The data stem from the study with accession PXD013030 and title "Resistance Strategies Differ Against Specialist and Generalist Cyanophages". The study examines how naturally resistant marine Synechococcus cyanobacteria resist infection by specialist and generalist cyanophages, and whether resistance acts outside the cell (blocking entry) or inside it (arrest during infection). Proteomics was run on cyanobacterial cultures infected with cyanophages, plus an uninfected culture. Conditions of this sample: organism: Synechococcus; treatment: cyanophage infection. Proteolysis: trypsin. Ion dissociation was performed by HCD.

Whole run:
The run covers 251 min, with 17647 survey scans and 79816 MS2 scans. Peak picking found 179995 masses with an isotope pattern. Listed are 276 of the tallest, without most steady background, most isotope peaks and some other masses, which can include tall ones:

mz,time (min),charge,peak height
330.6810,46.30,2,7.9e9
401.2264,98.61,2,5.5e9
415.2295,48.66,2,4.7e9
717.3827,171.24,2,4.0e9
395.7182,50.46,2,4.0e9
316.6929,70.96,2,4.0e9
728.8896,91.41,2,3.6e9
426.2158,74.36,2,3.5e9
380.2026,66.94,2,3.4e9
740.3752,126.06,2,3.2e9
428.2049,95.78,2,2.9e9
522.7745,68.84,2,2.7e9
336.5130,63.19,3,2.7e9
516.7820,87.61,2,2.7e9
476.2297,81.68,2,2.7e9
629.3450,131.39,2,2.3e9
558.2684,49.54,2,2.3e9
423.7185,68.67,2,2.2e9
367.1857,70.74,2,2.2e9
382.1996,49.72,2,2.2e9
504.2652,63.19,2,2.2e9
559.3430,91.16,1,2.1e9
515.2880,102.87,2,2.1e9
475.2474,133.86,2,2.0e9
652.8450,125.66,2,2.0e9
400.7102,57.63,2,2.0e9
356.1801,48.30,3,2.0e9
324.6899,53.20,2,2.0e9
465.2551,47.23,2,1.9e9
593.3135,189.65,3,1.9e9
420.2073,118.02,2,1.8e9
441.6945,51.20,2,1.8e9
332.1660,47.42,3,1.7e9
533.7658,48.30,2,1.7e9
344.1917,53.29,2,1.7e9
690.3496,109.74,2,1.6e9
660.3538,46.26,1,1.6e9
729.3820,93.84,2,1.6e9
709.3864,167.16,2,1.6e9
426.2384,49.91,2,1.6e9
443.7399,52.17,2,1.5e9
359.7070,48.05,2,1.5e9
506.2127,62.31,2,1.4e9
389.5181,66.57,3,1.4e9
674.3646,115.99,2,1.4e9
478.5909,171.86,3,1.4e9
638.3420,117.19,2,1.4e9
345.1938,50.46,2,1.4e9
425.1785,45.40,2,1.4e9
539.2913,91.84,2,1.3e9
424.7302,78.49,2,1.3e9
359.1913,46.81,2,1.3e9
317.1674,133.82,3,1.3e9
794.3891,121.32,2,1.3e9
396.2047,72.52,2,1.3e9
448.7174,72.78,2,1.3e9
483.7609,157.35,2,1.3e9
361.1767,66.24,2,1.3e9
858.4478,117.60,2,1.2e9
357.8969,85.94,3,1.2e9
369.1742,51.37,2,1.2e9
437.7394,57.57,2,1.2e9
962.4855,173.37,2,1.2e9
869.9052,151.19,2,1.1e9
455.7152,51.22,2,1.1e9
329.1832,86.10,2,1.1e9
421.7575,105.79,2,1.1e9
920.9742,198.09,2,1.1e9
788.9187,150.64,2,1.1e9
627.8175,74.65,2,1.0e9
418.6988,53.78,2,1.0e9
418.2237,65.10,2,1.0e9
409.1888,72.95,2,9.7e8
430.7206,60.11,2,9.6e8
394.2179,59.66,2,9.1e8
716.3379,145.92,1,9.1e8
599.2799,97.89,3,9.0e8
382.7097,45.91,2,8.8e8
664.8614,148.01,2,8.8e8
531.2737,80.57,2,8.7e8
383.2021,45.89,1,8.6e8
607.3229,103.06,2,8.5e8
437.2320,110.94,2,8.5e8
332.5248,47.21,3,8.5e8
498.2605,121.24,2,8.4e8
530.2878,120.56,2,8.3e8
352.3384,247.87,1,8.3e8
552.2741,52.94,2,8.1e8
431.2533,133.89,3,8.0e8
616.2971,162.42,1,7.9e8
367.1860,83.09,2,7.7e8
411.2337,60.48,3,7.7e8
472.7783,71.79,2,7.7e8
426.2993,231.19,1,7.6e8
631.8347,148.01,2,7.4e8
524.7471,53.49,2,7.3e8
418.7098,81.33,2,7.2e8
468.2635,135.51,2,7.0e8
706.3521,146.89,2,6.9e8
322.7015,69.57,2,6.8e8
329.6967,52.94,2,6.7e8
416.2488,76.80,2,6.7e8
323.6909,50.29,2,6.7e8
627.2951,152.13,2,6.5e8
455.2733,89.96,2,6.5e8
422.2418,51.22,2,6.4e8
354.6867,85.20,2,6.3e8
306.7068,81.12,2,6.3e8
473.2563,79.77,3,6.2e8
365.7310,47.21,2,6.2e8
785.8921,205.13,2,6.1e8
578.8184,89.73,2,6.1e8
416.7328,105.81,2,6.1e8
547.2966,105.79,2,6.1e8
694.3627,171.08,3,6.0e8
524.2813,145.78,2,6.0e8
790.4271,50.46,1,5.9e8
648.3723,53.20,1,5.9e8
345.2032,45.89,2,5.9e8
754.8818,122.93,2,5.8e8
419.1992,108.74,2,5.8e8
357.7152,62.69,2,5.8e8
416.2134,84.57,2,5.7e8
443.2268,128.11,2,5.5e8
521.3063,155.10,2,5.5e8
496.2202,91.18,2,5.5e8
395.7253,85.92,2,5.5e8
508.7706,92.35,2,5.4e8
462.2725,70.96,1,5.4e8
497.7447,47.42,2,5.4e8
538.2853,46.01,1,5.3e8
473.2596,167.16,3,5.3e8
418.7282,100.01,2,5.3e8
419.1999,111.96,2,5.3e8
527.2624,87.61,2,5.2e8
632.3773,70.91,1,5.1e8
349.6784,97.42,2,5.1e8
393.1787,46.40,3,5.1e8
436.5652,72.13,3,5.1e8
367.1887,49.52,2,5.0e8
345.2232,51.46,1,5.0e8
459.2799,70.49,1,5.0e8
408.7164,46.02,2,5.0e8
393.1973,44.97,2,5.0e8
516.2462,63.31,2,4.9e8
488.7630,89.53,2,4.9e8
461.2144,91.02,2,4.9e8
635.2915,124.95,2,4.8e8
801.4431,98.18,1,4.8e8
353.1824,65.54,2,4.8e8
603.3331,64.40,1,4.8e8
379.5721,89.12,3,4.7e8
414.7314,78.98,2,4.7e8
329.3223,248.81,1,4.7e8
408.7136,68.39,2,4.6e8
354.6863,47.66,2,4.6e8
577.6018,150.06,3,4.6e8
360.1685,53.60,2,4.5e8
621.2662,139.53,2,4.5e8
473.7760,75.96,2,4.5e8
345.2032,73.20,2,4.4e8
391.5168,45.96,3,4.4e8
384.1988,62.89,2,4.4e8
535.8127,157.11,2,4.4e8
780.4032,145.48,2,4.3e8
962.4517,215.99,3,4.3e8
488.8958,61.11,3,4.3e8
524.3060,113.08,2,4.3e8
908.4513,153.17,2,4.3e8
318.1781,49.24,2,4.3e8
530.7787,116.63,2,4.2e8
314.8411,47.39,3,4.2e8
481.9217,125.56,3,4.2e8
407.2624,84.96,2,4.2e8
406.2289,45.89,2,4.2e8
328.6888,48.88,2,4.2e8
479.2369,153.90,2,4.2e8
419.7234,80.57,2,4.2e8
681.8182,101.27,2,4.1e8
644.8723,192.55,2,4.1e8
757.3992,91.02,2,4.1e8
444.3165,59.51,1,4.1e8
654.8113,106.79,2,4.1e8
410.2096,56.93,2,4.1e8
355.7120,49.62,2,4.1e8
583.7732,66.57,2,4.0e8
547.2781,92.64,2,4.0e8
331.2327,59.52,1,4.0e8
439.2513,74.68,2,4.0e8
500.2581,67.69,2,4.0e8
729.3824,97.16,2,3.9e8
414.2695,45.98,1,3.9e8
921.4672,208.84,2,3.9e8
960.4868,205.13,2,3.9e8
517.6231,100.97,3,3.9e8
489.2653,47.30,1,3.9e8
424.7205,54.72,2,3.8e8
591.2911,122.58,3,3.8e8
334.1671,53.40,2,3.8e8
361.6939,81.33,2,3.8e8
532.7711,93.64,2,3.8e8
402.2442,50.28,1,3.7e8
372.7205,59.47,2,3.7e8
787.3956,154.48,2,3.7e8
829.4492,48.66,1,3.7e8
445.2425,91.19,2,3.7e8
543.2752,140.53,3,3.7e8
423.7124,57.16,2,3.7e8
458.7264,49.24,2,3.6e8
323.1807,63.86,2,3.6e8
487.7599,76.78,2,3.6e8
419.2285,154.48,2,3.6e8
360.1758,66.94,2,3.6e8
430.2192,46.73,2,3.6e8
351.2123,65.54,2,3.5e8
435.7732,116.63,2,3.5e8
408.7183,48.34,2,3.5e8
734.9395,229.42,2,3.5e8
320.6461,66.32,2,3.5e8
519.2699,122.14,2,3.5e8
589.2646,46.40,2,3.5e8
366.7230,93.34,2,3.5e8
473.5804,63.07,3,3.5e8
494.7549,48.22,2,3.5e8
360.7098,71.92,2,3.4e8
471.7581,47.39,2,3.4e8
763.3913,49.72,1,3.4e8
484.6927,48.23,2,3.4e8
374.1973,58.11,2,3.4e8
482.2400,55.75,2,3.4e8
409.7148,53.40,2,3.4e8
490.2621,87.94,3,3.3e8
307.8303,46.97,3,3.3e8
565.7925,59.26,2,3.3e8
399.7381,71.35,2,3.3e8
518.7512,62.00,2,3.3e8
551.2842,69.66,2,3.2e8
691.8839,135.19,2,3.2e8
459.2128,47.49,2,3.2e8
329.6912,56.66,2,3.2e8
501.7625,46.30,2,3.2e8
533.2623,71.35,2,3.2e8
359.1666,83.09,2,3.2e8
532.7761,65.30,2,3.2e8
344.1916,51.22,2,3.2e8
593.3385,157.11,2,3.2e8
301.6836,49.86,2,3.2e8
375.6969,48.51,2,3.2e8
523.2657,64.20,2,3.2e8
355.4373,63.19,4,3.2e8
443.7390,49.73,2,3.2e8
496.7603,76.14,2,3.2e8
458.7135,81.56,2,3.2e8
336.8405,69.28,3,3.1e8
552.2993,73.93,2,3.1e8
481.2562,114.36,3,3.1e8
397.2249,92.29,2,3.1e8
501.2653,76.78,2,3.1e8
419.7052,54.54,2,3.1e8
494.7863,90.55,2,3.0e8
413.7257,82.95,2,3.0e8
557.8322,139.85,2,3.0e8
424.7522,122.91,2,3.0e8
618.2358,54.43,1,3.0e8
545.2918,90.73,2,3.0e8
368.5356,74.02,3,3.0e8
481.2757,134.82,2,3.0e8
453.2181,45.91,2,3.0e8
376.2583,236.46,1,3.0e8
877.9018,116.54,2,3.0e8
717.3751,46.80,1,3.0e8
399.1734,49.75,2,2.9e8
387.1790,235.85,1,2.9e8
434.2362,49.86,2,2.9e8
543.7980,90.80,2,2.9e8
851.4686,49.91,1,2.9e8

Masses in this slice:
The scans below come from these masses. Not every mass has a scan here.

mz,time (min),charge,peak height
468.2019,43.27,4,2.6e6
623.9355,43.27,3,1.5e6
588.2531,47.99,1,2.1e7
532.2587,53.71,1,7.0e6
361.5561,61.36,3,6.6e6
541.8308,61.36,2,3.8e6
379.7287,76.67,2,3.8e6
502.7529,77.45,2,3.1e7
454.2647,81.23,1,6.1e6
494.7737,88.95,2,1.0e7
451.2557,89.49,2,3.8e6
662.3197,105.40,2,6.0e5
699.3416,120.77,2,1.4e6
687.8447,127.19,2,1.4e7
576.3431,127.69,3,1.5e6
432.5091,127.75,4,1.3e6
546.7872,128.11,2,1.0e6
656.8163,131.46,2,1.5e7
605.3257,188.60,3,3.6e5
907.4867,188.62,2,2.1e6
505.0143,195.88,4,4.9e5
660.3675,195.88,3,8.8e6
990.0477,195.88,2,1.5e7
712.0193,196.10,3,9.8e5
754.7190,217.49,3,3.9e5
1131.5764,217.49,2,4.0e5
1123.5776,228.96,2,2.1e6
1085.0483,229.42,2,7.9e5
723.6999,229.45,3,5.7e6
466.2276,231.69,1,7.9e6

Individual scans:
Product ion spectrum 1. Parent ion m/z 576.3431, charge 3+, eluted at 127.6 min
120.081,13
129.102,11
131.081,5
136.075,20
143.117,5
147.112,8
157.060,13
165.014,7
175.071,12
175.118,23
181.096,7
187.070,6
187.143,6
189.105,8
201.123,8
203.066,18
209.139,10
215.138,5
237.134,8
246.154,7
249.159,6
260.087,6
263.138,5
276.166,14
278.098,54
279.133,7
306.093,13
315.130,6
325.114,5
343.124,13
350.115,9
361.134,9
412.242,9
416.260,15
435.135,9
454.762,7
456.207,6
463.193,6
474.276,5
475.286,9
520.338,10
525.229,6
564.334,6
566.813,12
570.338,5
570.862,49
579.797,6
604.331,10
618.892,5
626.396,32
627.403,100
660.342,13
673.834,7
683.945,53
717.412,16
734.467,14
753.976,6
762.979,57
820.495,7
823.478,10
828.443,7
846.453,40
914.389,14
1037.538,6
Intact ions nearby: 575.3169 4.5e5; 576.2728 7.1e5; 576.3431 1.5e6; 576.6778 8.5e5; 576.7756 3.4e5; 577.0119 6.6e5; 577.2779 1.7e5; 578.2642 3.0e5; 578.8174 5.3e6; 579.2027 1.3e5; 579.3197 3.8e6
Ions assigned:
mz,ion
175.118,y1
520.338,y8++
570.862,y9++
627.403,y10++
683.945,y11++
734.467,y12++
762.979,y13++
820.495,y14++
203.066,b2
260.087,b3
361.134,b4
618.892,y10-NH3++
753.976,y13-H2O++
343.124,b4-H2O
456.207,b5-H2O
175.071,a2
570.338,prec-H2O+++
187.143,int(TI-CO)
201.123,int(TV)
215.138,int(TI)
First choice: SDGTILTIK[+57.0215]RPITVR
Certainty: moderate, 65%
Not ruled out: another sequence or form (very weak, 35%)

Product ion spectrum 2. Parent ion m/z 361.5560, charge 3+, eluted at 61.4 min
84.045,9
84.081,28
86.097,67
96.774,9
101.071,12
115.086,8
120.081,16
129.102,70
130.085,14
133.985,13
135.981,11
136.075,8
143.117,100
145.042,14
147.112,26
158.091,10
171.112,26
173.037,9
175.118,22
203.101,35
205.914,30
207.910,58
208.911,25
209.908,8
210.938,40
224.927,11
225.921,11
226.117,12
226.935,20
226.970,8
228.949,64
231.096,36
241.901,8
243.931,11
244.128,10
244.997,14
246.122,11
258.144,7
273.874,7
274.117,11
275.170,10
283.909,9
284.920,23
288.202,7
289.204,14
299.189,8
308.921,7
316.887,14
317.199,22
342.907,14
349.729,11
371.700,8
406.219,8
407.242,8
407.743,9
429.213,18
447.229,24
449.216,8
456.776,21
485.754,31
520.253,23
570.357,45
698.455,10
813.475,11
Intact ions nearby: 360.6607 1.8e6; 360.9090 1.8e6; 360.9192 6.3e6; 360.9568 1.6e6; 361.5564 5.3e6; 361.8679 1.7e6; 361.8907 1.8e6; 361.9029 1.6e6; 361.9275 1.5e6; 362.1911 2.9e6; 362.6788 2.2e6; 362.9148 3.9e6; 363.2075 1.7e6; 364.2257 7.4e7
Ions assigned:
mz,ion
147.112,y1
275.170,y2
570.357,y5
698.455,y6
349.729,y6++
813.475,y7
407.242,y7++
456.776,y8++
171.112,b2
129.102,y1-H2O
130.085,y1-NH3
258.144,y2-NH3
143.117,a2
84.045,immonium Q-NH3
84.081,immonium K-NH3
101.071,immonium Q
407.743,y7++ isotope
First choice: AVVDKPVVQK
Certainty: very strong, 99%

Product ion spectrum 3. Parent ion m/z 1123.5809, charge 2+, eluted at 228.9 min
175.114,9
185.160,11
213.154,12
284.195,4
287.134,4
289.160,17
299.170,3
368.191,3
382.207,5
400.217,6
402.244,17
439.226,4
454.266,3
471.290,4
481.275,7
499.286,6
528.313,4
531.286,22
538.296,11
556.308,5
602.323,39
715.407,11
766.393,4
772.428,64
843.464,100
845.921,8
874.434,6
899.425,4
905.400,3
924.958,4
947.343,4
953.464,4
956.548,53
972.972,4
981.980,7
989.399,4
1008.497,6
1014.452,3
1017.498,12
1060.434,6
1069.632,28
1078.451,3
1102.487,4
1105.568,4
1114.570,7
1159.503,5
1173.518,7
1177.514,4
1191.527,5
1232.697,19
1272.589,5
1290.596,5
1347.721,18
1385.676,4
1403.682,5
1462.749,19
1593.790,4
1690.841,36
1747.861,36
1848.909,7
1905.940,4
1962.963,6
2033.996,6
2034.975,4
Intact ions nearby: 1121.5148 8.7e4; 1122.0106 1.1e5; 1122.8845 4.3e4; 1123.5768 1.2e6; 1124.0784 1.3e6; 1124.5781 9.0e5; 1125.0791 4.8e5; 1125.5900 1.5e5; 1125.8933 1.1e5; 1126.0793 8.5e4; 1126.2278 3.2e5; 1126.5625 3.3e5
Ions assigned:
mz,ion
289.160,y2
402.244,y3
531.286,y4
602.323,y5
715.407,y6
772.428,y7
843.464,y8
956.548,y9
1069.632,y10
1232.697,y11
1347.721,y12
1462.749,y13
1593.790,y14
1690.841,y15
845.921,y15++
1747.861,y16
874.434,y16++
1848.909,y17
924.958,y17++
1905.940,y18
953.464,y18++
1962.963,y19
981.980,y19++
2033.996,y20
1017.498,y20++
284.195,b3
499.286,b6
556.308,b7
899.425,b10
1014.452,b11
1177.514,b12
1290.596,b13
1403.682,b14
972.972,y19-H2O++
1008.497,y20-H2O++
481.275,b6-H2O
538.296,b7-H2O
766.393,b9-H2O
1159.503,b12-H2O
1272.589,b13-H2O
1385.676,b14-H2O
471.290,a6
528.313,a7
1114.570,prec-H2O++
287.134,int(AGGT)
First choice: LVAGGTGPMDDYLIAGLAEINR
Certainty: very strong, 99%

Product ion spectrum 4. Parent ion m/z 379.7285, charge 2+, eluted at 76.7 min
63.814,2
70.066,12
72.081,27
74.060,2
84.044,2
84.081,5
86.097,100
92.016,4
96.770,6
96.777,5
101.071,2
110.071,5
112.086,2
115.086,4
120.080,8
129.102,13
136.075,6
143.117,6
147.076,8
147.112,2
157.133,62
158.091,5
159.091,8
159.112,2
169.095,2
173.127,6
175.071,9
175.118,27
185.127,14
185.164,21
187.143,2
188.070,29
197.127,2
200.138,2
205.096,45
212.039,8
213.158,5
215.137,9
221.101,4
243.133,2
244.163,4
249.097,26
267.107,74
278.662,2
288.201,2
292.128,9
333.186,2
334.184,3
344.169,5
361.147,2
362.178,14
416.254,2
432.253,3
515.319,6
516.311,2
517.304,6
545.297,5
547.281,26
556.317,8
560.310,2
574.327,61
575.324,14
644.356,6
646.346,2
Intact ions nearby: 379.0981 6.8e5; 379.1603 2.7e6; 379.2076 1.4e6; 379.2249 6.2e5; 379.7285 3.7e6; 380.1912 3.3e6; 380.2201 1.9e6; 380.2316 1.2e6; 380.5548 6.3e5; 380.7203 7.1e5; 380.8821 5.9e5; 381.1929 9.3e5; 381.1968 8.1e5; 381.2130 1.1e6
Ions assigned:
mz,ion
175.118,y1
288.201,y2
517.304,y4
574.327,y5
185.127,b2
158.091,y1-NH3
556.317,y5-H2O
278.662,y5-H2O++
157.133,a2
74.060,immonium T
84.044,immonium Q-NH3
86.097,immonium L/I
101.071,immonium Q
112.086,immonium R-NH3
First choice: ALGTQLR
Certainty: strong, 95%

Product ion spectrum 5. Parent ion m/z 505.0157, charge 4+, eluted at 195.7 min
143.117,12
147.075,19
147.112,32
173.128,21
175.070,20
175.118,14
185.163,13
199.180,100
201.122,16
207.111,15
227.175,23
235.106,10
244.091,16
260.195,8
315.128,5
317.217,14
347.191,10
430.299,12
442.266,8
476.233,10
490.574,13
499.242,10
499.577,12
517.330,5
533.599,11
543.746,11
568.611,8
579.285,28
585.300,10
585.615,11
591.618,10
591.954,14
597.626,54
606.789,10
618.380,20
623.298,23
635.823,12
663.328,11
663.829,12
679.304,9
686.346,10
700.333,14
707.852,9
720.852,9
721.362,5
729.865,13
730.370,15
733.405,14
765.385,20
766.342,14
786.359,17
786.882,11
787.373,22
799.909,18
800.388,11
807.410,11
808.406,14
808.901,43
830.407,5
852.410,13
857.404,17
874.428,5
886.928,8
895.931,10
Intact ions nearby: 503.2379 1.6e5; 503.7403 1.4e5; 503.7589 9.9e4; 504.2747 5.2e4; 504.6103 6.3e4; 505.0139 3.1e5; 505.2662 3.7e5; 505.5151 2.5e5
Ions assigned:
mz,ion
147.112,y1
260.195,y2
317.217,y3
430.299,y4
517.330,y5
618.380,y6
585.300,y11++
635.823,y12++
686.346,y13++
729.865,y14++
765.385,y15++
808.901,y16++
852.410,y17++
895.931,y18++
227.175,b2
476.233,y9-H2O++
720.852,y14-H2O++
721.362,y14-NH3++
800.388,y16-NH3++
886.928,y18-H2O++
830.407,b9-H2O
199.180,a2
730.370,y14++ isotope
First choice: LISSSASTTLSVVDTSIGIK with a calcium ion in place of two protons (+37.947 Da); the site is not settled
Certainty: strong, 90%

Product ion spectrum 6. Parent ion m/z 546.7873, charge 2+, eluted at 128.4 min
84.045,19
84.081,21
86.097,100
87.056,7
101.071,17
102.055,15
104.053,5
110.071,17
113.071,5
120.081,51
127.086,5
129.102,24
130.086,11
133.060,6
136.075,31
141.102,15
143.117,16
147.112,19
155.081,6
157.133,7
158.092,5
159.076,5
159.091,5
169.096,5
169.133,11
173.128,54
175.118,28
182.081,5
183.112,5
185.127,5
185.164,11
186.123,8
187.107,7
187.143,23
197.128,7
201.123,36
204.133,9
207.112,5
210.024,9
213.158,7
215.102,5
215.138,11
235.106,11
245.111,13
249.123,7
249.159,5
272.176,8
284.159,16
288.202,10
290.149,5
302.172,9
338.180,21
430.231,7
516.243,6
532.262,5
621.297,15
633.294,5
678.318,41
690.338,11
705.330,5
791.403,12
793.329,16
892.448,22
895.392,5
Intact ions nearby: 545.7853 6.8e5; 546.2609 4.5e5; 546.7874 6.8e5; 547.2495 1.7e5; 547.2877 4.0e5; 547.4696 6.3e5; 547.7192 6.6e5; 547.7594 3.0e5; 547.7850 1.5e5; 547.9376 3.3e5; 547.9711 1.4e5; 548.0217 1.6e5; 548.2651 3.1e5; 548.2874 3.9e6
Ions assigned: no assignments
First choice: no peptide assigned

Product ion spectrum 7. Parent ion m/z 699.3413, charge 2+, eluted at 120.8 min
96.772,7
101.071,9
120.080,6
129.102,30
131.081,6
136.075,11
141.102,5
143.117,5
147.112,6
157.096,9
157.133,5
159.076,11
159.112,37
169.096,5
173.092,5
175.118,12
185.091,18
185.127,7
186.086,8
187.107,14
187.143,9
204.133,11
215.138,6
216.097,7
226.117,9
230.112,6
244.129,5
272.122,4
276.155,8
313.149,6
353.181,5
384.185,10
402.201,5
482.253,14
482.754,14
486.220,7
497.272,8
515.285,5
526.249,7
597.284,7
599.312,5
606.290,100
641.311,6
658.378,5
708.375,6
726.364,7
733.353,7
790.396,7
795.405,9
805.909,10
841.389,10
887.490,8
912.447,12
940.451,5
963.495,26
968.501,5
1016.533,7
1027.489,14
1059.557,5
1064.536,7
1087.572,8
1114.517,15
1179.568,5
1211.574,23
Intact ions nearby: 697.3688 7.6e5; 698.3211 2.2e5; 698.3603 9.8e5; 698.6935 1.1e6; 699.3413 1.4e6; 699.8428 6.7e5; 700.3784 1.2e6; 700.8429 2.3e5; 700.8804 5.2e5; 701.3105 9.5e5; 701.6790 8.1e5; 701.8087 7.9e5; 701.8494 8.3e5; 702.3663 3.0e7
Ions assigned:
mz,ion
276.155,y2
526.249,y4
726.364,y6
841.389,y7
940.451,y8
1027.489,y9
1114.517,y10
1211.574,y11
606.290,y11++
187.107,b2
597.284,y11-H2O++
169.096,b2-H2O
353.181,b4-H2O
159.112,a2
272.122,int(PSS)
486.220,int(PSSVD)
136.075,immonium Y
First choice: SVPSSVDSISYKE
Certainty: very strong, 99%

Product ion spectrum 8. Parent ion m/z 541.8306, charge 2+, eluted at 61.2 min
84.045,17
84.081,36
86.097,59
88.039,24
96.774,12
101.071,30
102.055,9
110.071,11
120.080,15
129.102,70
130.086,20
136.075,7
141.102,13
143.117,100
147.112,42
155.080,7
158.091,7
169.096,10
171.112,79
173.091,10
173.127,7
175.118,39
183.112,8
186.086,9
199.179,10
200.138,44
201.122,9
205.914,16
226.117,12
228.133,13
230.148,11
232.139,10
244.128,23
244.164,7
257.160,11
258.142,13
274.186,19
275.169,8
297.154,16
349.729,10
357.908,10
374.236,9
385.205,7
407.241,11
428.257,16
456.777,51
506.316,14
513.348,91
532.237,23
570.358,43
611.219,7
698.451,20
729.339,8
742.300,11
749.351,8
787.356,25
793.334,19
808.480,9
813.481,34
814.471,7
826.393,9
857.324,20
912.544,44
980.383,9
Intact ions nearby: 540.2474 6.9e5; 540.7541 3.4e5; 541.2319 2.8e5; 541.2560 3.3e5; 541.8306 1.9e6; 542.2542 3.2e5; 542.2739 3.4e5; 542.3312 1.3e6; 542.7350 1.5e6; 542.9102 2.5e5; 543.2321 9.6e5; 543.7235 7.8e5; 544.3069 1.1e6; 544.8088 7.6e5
Same neutral mass as scan 2, in a different charge state and at about the same time. The peaks in common include that scan's y1, y2, y5, y6, y6++, y7, y7++ and y8++.
Ions assigned:
mz,ion
147.112,y1
275.169,y2
374.236,y3
570.358,y5
698.451,y6
349.729,y6++
813.481,y7
407.241,y7++
912.544,y8
456.777,y8++
506.316,y9++
171.112,b2
385.205,b4
808.480,b8
129.102,y1-H2O
130.086,y1-NH3
257.160,y2-H2O
258.142,y2-NH3
143.117,a2
84.045,immonium Q-NH3
84.081,immonium K-NH3
88.039,immonium D
101.071,immonium Q
First choice: AVVDKPVVQK
Certainty: very strong, 99%

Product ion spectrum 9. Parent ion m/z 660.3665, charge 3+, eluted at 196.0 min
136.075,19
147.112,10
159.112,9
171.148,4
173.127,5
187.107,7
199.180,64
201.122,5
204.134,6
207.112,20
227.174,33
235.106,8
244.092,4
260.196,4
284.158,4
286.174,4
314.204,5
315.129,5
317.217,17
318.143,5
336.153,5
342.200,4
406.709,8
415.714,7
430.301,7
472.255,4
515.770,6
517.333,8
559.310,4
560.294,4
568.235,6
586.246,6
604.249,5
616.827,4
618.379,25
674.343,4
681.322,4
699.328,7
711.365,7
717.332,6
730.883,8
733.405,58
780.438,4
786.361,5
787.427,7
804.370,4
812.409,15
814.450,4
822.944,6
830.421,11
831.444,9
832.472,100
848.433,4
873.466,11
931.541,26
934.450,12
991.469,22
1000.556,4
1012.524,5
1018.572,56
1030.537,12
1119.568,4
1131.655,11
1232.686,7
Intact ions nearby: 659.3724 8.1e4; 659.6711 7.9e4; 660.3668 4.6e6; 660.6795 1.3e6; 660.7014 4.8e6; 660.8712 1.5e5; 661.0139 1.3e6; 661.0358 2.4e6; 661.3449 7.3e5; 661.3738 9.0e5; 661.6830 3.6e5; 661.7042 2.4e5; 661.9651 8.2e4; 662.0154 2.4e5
Compared with scan 5, the neutral mass is about 37.96 Da lighter. The peaks in common include that scan's b2, y1, y2, y3, y4, y5 and y6.
Ions assigned:
mz,ion
147.112,y1
260.196,y2
317.217,y3
159.112,y3++
430.301,y4
517.333,y5
618.379,y6
733.405,y7
832.472,y8
931.541,y9
1018.572,y10
1131.655,y11
227.174,b2
314.204,b3
559.310,b6
848.433,b9
1000.556,y10-H2O
830.421,b9-H2O
1030.537,b11-H2O
199.180,a2
173.127,int(IS-CO)
187.107,int(SV)
201.122,int(IS)
286.174,int(SVV)
First choice: LISSSASTTLSVVDTSIGIK
Certainty: very strong, 99%

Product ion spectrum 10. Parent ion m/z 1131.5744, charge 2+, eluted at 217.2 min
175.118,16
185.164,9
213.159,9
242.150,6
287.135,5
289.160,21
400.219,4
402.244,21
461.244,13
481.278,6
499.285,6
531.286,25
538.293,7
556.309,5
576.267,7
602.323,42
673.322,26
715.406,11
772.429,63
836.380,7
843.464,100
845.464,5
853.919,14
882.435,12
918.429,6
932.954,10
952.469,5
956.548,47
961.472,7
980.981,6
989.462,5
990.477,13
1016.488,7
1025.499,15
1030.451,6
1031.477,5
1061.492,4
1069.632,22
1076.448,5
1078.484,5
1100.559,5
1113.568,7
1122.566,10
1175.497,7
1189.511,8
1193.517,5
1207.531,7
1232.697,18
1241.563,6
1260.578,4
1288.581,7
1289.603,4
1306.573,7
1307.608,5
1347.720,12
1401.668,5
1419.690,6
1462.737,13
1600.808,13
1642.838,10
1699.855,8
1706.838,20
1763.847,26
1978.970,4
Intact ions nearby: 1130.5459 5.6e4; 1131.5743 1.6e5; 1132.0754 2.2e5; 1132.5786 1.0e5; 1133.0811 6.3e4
Compared with scan 3, this peptide measures about 15.99 Da heavier. The peaks in common include scan 3's y6, y7, y8, y9, y10, y11, y12 and y13. Moved by the same mass, divided by the ion's charge: scan 3's b11 to 1030.451, b12 to 1193.517, y15 to 1706.838, y15++ to 853.919, y16 to 1763.847.
Ions assigned:
mz,ion
175.118,y1
289.160,y2
402.244,y3
531.286,y4
602.323,y5
715.406,y6
772.429,y7
843.464,y8
956.548,y9
1069.632,y10
1232.697,y11
1347.720,y12
1462.737,y13
1706.838,y15
853.919,y15++
1763.847,y16
882.435,y16++
932.954,y17++
961.472,y18++
1025.499,y20++
213.159,b2
499.285,b6
556.309,b7
1030.451,b11
1193.517,b12
1642.838,y15-CH4SO
1699.855,y16-CH4SO
952.469,y18-H2O++
1016.488,y20-H2O++
481.278,b6-H2O
538.293,b7-H2O
1175.497,b12-H2O
1288.581,b13-H2O
1401.668,b14-H2O
185.164,a2
1122.566,prec-H2O++
242.150,int(IAG)
287.135,int(AGGT)
First choice: LVAGGTGPM[+15.9949]DDYLIAGLAEINR
Certainty: strong, 95%

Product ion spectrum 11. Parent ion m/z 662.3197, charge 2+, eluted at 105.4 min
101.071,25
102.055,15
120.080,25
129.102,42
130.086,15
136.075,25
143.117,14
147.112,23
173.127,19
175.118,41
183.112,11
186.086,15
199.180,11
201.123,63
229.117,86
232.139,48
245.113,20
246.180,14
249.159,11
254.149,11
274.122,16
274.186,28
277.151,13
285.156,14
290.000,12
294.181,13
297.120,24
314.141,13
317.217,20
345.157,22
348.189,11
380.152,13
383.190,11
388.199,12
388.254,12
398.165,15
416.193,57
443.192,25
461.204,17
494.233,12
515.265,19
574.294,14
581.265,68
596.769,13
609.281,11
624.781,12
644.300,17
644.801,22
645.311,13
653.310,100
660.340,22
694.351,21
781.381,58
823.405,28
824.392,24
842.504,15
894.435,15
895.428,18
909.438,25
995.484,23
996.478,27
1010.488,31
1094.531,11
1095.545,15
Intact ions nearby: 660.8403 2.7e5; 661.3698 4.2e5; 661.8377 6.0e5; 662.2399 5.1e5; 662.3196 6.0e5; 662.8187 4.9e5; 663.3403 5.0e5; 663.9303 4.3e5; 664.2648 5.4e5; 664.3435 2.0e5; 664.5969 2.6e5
Ions assigned:
mz,ion
175.118,y1
232.139,y2
494.233,y4
581.265,y5
694.351,y6
781.381,y7
909.438,y8
1010.488,y9
186.086,b2
314.141,b3
297.120,b3-NH3
398.165,b4-NH3
101.071,a1
653.310,prec-H2O++
348.189,int(ISF)
120.080,immonium F
First choice: QGQTQSISFDGR
Certainty: very strong, 99%

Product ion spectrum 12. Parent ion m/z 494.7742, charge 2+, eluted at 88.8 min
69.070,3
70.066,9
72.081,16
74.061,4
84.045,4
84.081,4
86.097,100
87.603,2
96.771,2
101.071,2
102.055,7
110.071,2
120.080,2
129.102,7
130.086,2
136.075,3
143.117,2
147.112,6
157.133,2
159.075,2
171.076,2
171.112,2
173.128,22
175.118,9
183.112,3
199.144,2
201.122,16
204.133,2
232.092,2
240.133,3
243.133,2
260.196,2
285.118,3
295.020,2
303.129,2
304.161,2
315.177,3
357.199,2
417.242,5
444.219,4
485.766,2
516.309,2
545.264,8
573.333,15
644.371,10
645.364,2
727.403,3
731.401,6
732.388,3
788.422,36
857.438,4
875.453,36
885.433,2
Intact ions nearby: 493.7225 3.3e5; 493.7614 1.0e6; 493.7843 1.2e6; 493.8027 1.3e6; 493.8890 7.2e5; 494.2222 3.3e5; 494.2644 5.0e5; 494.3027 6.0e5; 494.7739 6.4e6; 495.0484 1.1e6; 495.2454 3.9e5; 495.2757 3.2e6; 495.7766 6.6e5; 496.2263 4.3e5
Ions assigned:
mz,ion
175.118,y1
304.161,y2
417.242,y3
516.309,y4
573.333,y5
644.371,y6
731.401,y7
788.422,y8
875.453,y9
201.122,b2
357.199,y7-H2O++
857.438,y9-H2O
183.112,b2-H2O
240.133,b3-H2O
173.128,a2
485.766,prec-H2O++
159.075,int(SA)
232.092,int(SGS)
243.133,int(LE)
303.129,int(SGSA)
72.081,immonium V
84.045,immonium E-H2O
86.097,immonium L/I
102.055,immonium E
First choice: ISGSAGVLER
Certainty: very strong, 99%

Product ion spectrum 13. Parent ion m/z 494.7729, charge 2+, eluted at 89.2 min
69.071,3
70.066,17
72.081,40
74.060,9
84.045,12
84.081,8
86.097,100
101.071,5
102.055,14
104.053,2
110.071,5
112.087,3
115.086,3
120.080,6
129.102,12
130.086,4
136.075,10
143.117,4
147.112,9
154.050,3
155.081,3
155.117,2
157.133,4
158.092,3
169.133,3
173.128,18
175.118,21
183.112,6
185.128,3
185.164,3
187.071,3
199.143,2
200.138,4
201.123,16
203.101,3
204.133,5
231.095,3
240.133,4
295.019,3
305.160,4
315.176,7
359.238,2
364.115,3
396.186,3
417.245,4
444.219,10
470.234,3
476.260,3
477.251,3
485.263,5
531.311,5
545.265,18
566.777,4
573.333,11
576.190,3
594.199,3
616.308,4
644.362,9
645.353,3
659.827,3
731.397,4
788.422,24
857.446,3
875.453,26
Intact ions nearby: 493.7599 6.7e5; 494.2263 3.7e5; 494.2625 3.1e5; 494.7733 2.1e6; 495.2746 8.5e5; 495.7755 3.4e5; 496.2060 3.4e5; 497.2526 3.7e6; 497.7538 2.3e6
The same precursor as scan 12 and at about the same time. Recurring here: that scan's b2, y1, y3, y5, y7, y8 and y9.
Ions assigned:
mz,ion
175.118,y1
417.245,y3
573.333,y5
731.397,y7
788.422,y8
875.453,y9
201.123,b2
158.092,y1-NH3
857.446,y9-H2O
183.112,b2-H2O
240.133,b3-H2O
173.128,a2
72.081,immonium V
84.045,immonium E-H2O
86.097,immonium L/I
102.055,immonium E
112.087,immonium R-NH3
First choice: ISGSAGVLER
Certainty: very strong, 99%

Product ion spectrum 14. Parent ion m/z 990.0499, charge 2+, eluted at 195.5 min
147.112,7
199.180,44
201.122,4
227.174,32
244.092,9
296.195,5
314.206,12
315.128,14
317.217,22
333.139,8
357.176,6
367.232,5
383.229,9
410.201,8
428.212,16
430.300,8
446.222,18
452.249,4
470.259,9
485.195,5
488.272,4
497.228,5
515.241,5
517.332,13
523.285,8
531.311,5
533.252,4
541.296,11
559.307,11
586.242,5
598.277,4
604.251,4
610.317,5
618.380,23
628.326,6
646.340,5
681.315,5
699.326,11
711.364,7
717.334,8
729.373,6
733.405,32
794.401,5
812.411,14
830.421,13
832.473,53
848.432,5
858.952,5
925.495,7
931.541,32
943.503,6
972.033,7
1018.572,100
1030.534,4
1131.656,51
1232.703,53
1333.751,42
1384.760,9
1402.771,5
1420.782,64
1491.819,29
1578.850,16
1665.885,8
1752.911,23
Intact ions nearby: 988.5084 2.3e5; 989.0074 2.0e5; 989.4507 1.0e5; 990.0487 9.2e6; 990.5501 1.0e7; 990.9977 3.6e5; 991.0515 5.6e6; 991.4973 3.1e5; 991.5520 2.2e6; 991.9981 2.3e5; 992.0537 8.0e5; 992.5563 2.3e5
Same neutral mass as scan 9, at another charge and at about the same time. The peaks in common include that scan's y4, y5, y6, y7, y8, y9, y10 and y11.
Ions assigned:
mz,ion
147.112,y1
317.217,y3
430.300,y4
517.332,y5
618.380,y6
733.405,y7
832.473,y8
931.541,y9
1018.572,y10
1131.656,y11
1232.703,y12
1333.751,y13
1420.782,y14
1491.819,y15
1578.850,y16
1665.885,y17
1752.911,y18
227.174,b2
314.206,b3
488.272,b5
559.307,b6
646.340,b7
848.432,b9
1402.771,y14-H2O
296.195,b3-H2O
383.229,b4-H2O
470.259,b5-H2O
541.296,b6-H2O
628.326,b7-H2O
729.373,b8-H2O
830.421,b9-H2O
943.503,b10-H2O
1030.534,b11-H2O
199.180,a2
531.311,a6
201.122,int(IS)
333.139,int(SSSA)
First choice: LISSSASTTLSVVDTSIGIK
Certainty: very strong, 99%

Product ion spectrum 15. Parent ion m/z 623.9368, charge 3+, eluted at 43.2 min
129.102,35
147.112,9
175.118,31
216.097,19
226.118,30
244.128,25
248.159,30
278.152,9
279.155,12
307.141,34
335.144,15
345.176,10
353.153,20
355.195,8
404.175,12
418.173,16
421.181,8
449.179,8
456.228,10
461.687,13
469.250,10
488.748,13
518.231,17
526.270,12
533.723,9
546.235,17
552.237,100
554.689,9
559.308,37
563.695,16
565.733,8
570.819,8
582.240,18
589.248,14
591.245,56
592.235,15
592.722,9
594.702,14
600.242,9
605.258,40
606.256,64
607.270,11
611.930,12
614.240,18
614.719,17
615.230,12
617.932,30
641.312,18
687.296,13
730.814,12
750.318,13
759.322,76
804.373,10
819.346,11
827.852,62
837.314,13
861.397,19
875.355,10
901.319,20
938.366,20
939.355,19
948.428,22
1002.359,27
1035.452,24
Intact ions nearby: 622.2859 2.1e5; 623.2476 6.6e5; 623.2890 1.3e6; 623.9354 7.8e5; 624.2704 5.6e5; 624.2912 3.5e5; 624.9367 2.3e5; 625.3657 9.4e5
Ions assigned:
mz,ion
175.118,y1
456.228,y4
641.312,y6
804.373,y7
861.397,y8
948.428,y9
1035.452,y10
518.231,y10++
687.296,y14++
730.814,y15++
759.322,y16++
827.852,y17++
552.237,y17+++
216.097,b2
353.153,b3
418.173,b9++
461.687,b10++
533.723,b12++
606.256,y12-H2O++
750.318,y16-H2O++
819.346,y17-NH3++
335.144,b3-H2O
617.932,prec-H2O+++
First choice: SQHGSGSGHSSGYGQHGSR
Certainty: very strong, 99%

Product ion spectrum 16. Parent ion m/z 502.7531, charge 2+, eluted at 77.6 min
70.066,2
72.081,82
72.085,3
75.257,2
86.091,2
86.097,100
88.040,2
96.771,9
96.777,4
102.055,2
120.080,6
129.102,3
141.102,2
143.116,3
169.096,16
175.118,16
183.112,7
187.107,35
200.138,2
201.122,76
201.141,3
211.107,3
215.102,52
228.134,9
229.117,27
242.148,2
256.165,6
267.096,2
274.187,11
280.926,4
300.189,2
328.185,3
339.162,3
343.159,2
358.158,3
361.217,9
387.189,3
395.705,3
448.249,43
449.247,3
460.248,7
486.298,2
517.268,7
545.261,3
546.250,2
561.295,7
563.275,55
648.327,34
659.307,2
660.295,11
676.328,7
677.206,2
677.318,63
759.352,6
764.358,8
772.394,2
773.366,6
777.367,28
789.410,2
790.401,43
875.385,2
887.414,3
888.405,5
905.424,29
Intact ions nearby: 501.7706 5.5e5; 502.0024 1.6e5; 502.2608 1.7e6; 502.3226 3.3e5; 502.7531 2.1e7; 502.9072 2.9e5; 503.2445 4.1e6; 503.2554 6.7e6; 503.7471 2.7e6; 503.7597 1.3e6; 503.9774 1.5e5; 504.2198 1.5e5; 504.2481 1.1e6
Ions assigned:
mz,ion
175.118,y1
274.187,y2
361.217,y3
448.249,y4
563.275,y5
677.318,y6
339.162,y6++
790.401,y7
395.705,y7++
905.424,y8
215.102,b2
328.185,b3
545.261,y5-H2O
546.250,y5-NH3
659.307,y6-H2O
660.295,y6-NH3
772.394,y7-H2O
387.189,y7-NH3++
887.414,y8-H2O
888.405,y8-NH3
187.107,a2
300.189,a3
200.138,int(LN-CO)
201.122,int(DL-CO)
228.134,int(LN)
229.117,int(DL)
343.159,int(DLN)
72.081,immonium V
86.097,immonium L/I
88.040,immonium D
First choice: VDLNN[+0.9840]SSVR
Certainty: very strong, 99%

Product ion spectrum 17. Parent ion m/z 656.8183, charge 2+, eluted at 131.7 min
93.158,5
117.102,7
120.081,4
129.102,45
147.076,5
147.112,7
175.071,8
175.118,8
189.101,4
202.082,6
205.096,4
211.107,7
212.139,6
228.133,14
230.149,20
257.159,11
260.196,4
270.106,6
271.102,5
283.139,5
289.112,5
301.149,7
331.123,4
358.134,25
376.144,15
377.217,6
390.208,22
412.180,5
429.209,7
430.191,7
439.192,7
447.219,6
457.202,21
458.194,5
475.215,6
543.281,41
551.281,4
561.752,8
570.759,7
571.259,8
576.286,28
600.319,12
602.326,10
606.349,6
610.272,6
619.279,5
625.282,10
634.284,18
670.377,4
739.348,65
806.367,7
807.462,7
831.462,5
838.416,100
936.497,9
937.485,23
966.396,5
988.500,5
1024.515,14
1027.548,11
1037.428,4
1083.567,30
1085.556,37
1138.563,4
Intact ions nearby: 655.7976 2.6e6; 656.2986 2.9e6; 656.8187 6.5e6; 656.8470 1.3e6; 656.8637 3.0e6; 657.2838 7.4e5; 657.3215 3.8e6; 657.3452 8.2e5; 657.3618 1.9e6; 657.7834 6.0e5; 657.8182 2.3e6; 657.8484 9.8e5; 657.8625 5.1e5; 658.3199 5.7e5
Ions assigned:
mz,ion
175.118,y1
390.208,y4
576.286,y5
739.348,y6
838.416,y7
937.485,y8
1024.515,y9
1138.563,y10
175.071,b2
289.112,b3
376.144,b4
475.215,b5
271.102,b3-H2O
358.134,b4-H2O
457.202,b5-H2O
147.076,a2
447.219,a5
202.082,int(SN)
283.139,int(NSV-H2O)
301.149,int(NSV)
First choice: SSNSVVYWGTGR
Certainty: very strong, 99%

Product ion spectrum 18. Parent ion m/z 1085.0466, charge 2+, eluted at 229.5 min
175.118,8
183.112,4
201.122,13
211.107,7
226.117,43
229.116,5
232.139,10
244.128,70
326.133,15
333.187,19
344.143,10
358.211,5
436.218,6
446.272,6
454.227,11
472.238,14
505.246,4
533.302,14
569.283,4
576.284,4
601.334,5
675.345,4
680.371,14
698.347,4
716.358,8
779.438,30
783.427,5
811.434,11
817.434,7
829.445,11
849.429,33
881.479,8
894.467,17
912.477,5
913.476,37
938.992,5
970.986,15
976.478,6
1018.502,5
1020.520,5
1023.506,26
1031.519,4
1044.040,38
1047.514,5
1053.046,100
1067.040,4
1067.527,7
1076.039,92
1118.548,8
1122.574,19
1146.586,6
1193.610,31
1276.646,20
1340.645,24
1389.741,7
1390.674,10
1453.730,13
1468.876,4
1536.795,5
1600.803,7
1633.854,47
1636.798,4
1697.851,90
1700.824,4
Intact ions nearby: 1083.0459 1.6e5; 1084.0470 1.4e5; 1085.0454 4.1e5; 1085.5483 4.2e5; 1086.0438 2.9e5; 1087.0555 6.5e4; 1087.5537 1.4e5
Ions assigned:
mz,ion
175.118,y1
232.139,y2
333.187,y3
446.272,y4
533.302,y5
680.371,y6
779.438,y7
894.467,y8
1023.506,y9
1122.574,y10
1193.610,y11
1340.645,y12
1453.730,y13
1600.803,y14
1697.851,y15
849.429,y15++
913.476,y16++
970.986,y17++
1020.520,y18++
229.116,b2
344.143,b3
472.238,b4
716.358,b6
829.445,b7
976.478,b8
1047.514,b9
1146.586,b10
1636.798,b14
1276.646,y12-CH4SO
1389.741,y13-CH4SO
1536.795,y14-CH4SO
1633.854,y15-CH4SO
817.434,y15-CH4SO++
881.479,y16-CH4SO++
938.992,y17-CH4SO++
211.107,b2-H2O
326.133,b3-H2O
454.227,b4-H2O
698.347,b6-H2O
811.434,b7-H2O
912.477,b8-CH4SO
201.122,a2
1053.046,prec-CH4SO++
1076.039,prec-H2O++
244.128,int(DK)
358.211,int(PFL)
505.246,int(PFLM[+15.9949])
576.284,int(PFLM[+15.9949]A)
First choice: EVDKPFLM[+15.9949]AVEDVFSITGR
Certainty: very strong, 99%

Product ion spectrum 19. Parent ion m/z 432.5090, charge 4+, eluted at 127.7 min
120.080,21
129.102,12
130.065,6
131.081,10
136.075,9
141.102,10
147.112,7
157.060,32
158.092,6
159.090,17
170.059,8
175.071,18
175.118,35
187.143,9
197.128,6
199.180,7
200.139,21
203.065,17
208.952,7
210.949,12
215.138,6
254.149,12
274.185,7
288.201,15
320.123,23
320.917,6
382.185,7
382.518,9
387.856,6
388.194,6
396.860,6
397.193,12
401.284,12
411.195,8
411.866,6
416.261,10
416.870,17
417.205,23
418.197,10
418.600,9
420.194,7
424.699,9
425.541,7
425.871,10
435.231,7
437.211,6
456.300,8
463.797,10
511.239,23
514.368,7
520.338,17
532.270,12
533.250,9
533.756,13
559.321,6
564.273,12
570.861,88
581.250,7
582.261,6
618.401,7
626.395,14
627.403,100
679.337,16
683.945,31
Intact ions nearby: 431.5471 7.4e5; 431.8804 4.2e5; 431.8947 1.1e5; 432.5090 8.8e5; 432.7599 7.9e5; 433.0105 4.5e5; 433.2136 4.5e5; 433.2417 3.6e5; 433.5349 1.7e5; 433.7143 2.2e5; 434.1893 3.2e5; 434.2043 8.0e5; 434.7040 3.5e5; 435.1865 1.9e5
Ions assigned:
mz,ion
175.118,y1
274.185,y2
463.797,y7++
520.338,y8++
570.861,y9++
627.403,y10++
418.600,y10+++
683.945,y11++
456.300,y11+++
203.065,b2
158.092,y1-NH3
618.401,y10-H2O++
175.071,a2
First choice: SDGTILTIK[+57.0215]RPITVR
Certainty: moderate, 70%
Not ruled out: another sequence or form (very weak, 30%)

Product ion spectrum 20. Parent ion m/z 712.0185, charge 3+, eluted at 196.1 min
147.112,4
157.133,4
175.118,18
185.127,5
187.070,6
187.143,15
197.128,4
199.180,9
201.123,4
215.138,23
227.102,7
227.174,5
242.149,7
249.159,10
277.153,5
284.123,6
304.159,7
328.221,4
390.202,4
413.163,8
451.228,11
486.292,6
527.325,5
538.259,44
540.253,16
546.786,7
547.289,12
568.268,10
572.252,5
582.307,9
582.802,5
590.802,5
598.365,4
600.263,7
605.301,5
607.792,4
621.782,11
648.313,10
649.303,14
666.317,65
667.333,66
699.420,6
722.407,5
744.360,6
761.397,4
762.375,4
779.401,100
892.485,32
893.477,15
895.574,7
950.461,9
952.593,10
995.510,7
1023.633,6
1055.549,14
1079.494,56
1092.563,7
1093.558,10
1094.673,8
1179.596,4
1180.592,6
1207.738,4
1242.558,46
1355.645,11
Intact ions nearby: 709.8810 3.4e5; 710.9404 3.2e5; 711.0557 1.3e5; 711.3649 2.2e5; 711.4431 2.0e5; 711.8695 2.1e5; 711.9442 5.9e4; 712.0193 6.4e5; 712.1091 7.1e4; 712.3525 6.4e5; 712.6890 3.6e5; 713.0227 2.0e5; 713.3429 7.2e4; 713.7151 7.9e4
Ions assigned:
mz,ion
175.118,y1
304.159,y2
451.228,y3
538.259,y4
666.317,y5
779.401,y6
390.202,y6++
892.485,y7
1055.549,y8
215.138,b2
568.268,b5
667.333,b6
950.461,b9
1079.494,b10
540.253,b10++
1242.558,b11
621.782,b11++
1355.645,b12
648.313,y5-H2O
761.397,y6-H2O
762.375,y6-NH3
197.128,b2-H2O
187.143,a2
187.070,int(EG)
199.180,int(IL-CO)
227.102,int(PE)
227.174,int(IL)
242.149,int(LQ)
249.159,int(YI-CO)
277.153,int(YI)
284.123,int(PEG)
413.163,int(PEGE)
First choice: TITHDVPEGEYILQSFER
Certainty: very strong, 99%

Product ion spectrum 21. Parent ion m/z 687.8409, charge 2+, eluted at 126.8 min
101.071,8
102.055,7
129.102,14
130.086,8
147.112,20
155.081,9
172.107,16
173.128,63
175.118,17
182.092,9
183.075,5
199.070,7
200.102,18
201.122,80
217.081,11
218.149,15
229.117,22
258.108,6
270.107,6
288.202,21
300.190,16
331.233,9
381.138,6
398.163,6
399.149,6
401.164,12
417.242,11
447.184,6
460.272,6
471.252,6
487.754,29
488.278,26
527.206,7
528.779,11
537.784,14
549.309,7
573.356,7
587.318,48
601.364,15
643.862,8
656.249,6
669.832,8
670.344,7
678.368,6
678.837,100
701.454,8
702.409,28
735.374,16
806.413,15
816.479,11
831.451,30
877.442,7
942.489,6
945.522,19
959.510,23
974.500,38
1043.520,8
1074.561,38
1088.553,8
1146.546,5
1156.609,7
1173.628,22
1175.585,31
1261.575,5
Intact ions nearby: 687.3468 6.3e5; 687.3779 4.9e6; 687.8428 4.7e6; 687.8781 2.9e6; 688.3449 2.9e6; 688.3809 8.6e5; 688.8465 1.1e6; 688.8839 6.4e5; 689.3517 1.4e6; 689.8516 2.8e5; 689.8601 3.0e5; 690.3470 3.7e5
Ions assigned:
mz,ion
175.118,y1
288.202,y2
417.242,y3
488.278,y4
601.364,y5
702.409,y6
831.451,y7
959.510,y8
1088.553,y9
1175.585,y10
200.102,b2
471.252,y4-NH3
942.489,y8-NH3
182.092,b2-H2O
183.075,b2-NH3
270.107,b3-NH3
398.163,b4-H2O
399.149,b4-NH3
527.206,b5-NH3
656.249,b6-NH3
101.071,a1
172.107,a2
678.837,prec-H2O++
102.055,immonium E
First choice: QASEQETLAELR
Certainty: strong, 90%
Probable second peptide in the scan: SLVEEDKLELAK, 2+, precursor 687.38. Ions: y1 147.112, b2 201.122, y2 218.149, b3 300.190, y3 331.233, y4 460.272, y5 573.356, y6 701.454, y7 816.479, y8 945.522, b9 1043.520, y9 1074.561, b10 1156.609, y10 1173.628

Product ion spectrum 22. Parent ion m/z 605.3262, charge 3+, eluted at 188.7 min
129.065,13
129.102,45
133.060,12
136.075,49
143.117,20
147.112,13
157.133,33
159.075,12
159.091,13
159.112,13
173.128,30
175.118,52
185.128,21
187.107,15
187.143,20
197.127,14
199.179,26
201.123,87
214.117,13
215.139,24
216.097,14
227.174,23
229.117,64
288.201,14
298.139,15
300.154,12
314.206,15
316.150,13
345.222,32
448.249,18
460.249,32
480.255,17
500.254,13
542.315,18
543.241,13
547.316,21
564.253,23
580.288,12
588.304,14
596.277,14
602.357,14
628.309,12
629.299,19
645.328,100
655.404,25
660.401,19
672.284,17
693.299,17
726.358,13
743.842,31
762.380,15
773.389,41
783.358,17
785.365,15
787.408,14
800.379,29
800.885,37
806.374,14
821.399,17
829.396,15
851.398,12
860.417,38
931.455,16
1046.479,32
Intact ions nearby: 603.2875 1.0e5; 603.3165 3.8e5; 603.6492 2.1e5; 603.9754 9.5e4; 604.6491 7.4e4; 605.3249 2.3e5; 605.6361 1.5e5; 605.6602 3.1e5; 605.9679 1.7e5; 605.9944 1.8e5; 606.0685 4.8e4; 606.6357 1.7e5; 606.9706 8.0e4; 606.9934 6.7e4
Ions assigned:
mz,ion
175.118,y1
288.201,y2
345.222,y3
460.249,y4
588.304,y5
645.328,y6
773.389,y7
860.417,y8
931.455,y9
1046.479,y10
580.288,y11++
229.117,b2
316.150,b3
542.315,b5
655.404,b6
298.139,b3-H2O
201.123,a2
159.075,int(AS)
199.179,int(LL-CO)
216.097,int(SQ)
227.174,int(LL)
300.154,int(LDA)
314.206,int(SLL)
First choice: VESLLILDASQGQN[+0.9840]GLR
Certainty: very strong, 99%

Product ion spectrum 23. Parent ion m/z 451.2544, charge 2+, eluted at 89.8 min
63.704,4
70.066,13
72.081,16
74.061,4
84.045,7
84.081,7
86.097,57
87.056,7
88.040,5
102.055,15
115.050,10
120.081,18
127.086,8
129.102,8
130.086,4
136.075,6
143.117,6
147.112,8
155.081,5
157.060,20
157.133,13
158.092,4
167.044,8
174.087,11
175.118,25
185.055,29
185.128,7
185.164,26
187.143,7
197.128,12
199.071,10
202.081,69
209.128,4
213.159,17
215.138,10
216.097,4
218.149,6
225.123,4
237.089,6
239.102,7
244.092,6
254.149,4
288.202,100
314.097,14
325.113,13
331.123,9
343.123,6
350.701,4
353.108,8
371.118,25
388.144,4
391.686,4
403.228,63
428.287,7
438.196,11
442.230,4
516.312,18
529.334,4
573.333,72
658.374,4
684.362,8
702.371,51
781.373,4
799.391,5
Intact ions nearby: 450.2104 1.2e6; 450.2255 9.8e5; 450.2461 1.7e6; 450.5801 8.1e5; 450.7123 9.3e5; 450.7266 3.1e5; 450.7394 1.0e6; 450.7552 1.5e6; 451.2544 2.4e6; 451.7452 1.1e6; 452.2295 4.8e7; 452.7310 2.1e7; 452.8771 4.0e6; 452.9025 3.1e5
Ions assigned: no assignments
First choice: unknown
Seems to contain ions of: SNEGIDLR, 2+, precursor 452.23. Ions: y1 175.118, b2 202.081, y2 288.202, b3 331.123, b4 388.144, y3 403.228, y4 516.312, y5 573.333

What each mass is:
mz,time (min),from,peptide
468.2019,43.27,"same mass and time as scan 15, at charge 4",SQHGSGSGHSSGYGQHGSR
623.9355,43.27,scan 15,SQHGSGSGHSSGYGQHGSR
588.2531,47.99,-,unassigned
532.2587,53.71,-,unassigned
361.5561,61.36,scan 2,AVVDKPVVQK
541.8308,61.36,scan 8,AVVDKPVVQK
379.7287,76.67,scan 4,ALGTQLR
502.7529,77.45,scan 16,VDLNN[+0.9840]SSVR
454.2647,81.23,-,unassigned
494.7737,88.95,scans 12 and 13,ISGSAGVLER
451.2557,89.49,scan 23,unassigned
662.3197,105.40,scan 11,QGQTQSISFDGR
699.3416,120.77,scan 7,SVPSSVDSISYKE
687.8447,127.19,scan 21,QASEQETLAELR
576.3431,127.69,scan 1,SDGTILTIK[+57.0215]RPITVR (uncertain)
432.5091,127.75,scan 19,SDGTILTIK[+57.0215]RPITVR (uncertain)
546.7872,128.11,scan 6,unassigned
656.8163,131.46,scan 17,SSNSVVYWGTGR
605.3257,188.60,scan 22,VESLLILDASQGQN[+0.9840]GLR
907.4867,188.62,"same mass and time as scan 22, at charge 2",VESLLILDASQGQN[+0.9840]GLR
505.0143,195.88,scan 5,LISSSASTTLSVVDTSIGIK + a calcium ion in place of two protons (+37.947 Da) (site open)
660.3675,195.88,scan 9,LISSSASTTLSVVDTSIGIK
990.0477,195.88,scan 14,LISSSASTTLSVVDTSIGIK
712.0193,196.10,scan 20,TITHDVPEGEYILQSFER
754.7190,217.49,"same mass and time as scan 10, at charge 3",LVAGGTGPM[+15.9949]DDYLIAGLAEINR
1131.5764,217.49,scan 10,LVAGGTGPM[+15.9949]DDYLIAGLAEINR
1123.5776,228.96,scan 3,LVAGGTGPMDDYLIAGLAEINR
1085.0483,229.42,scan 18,EVDKPFLM[+15.9949]AVEDVFSITGR
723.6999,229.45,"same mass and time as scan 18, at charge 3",EVDKPFLM[+15.9949]AVEDVFSITGR
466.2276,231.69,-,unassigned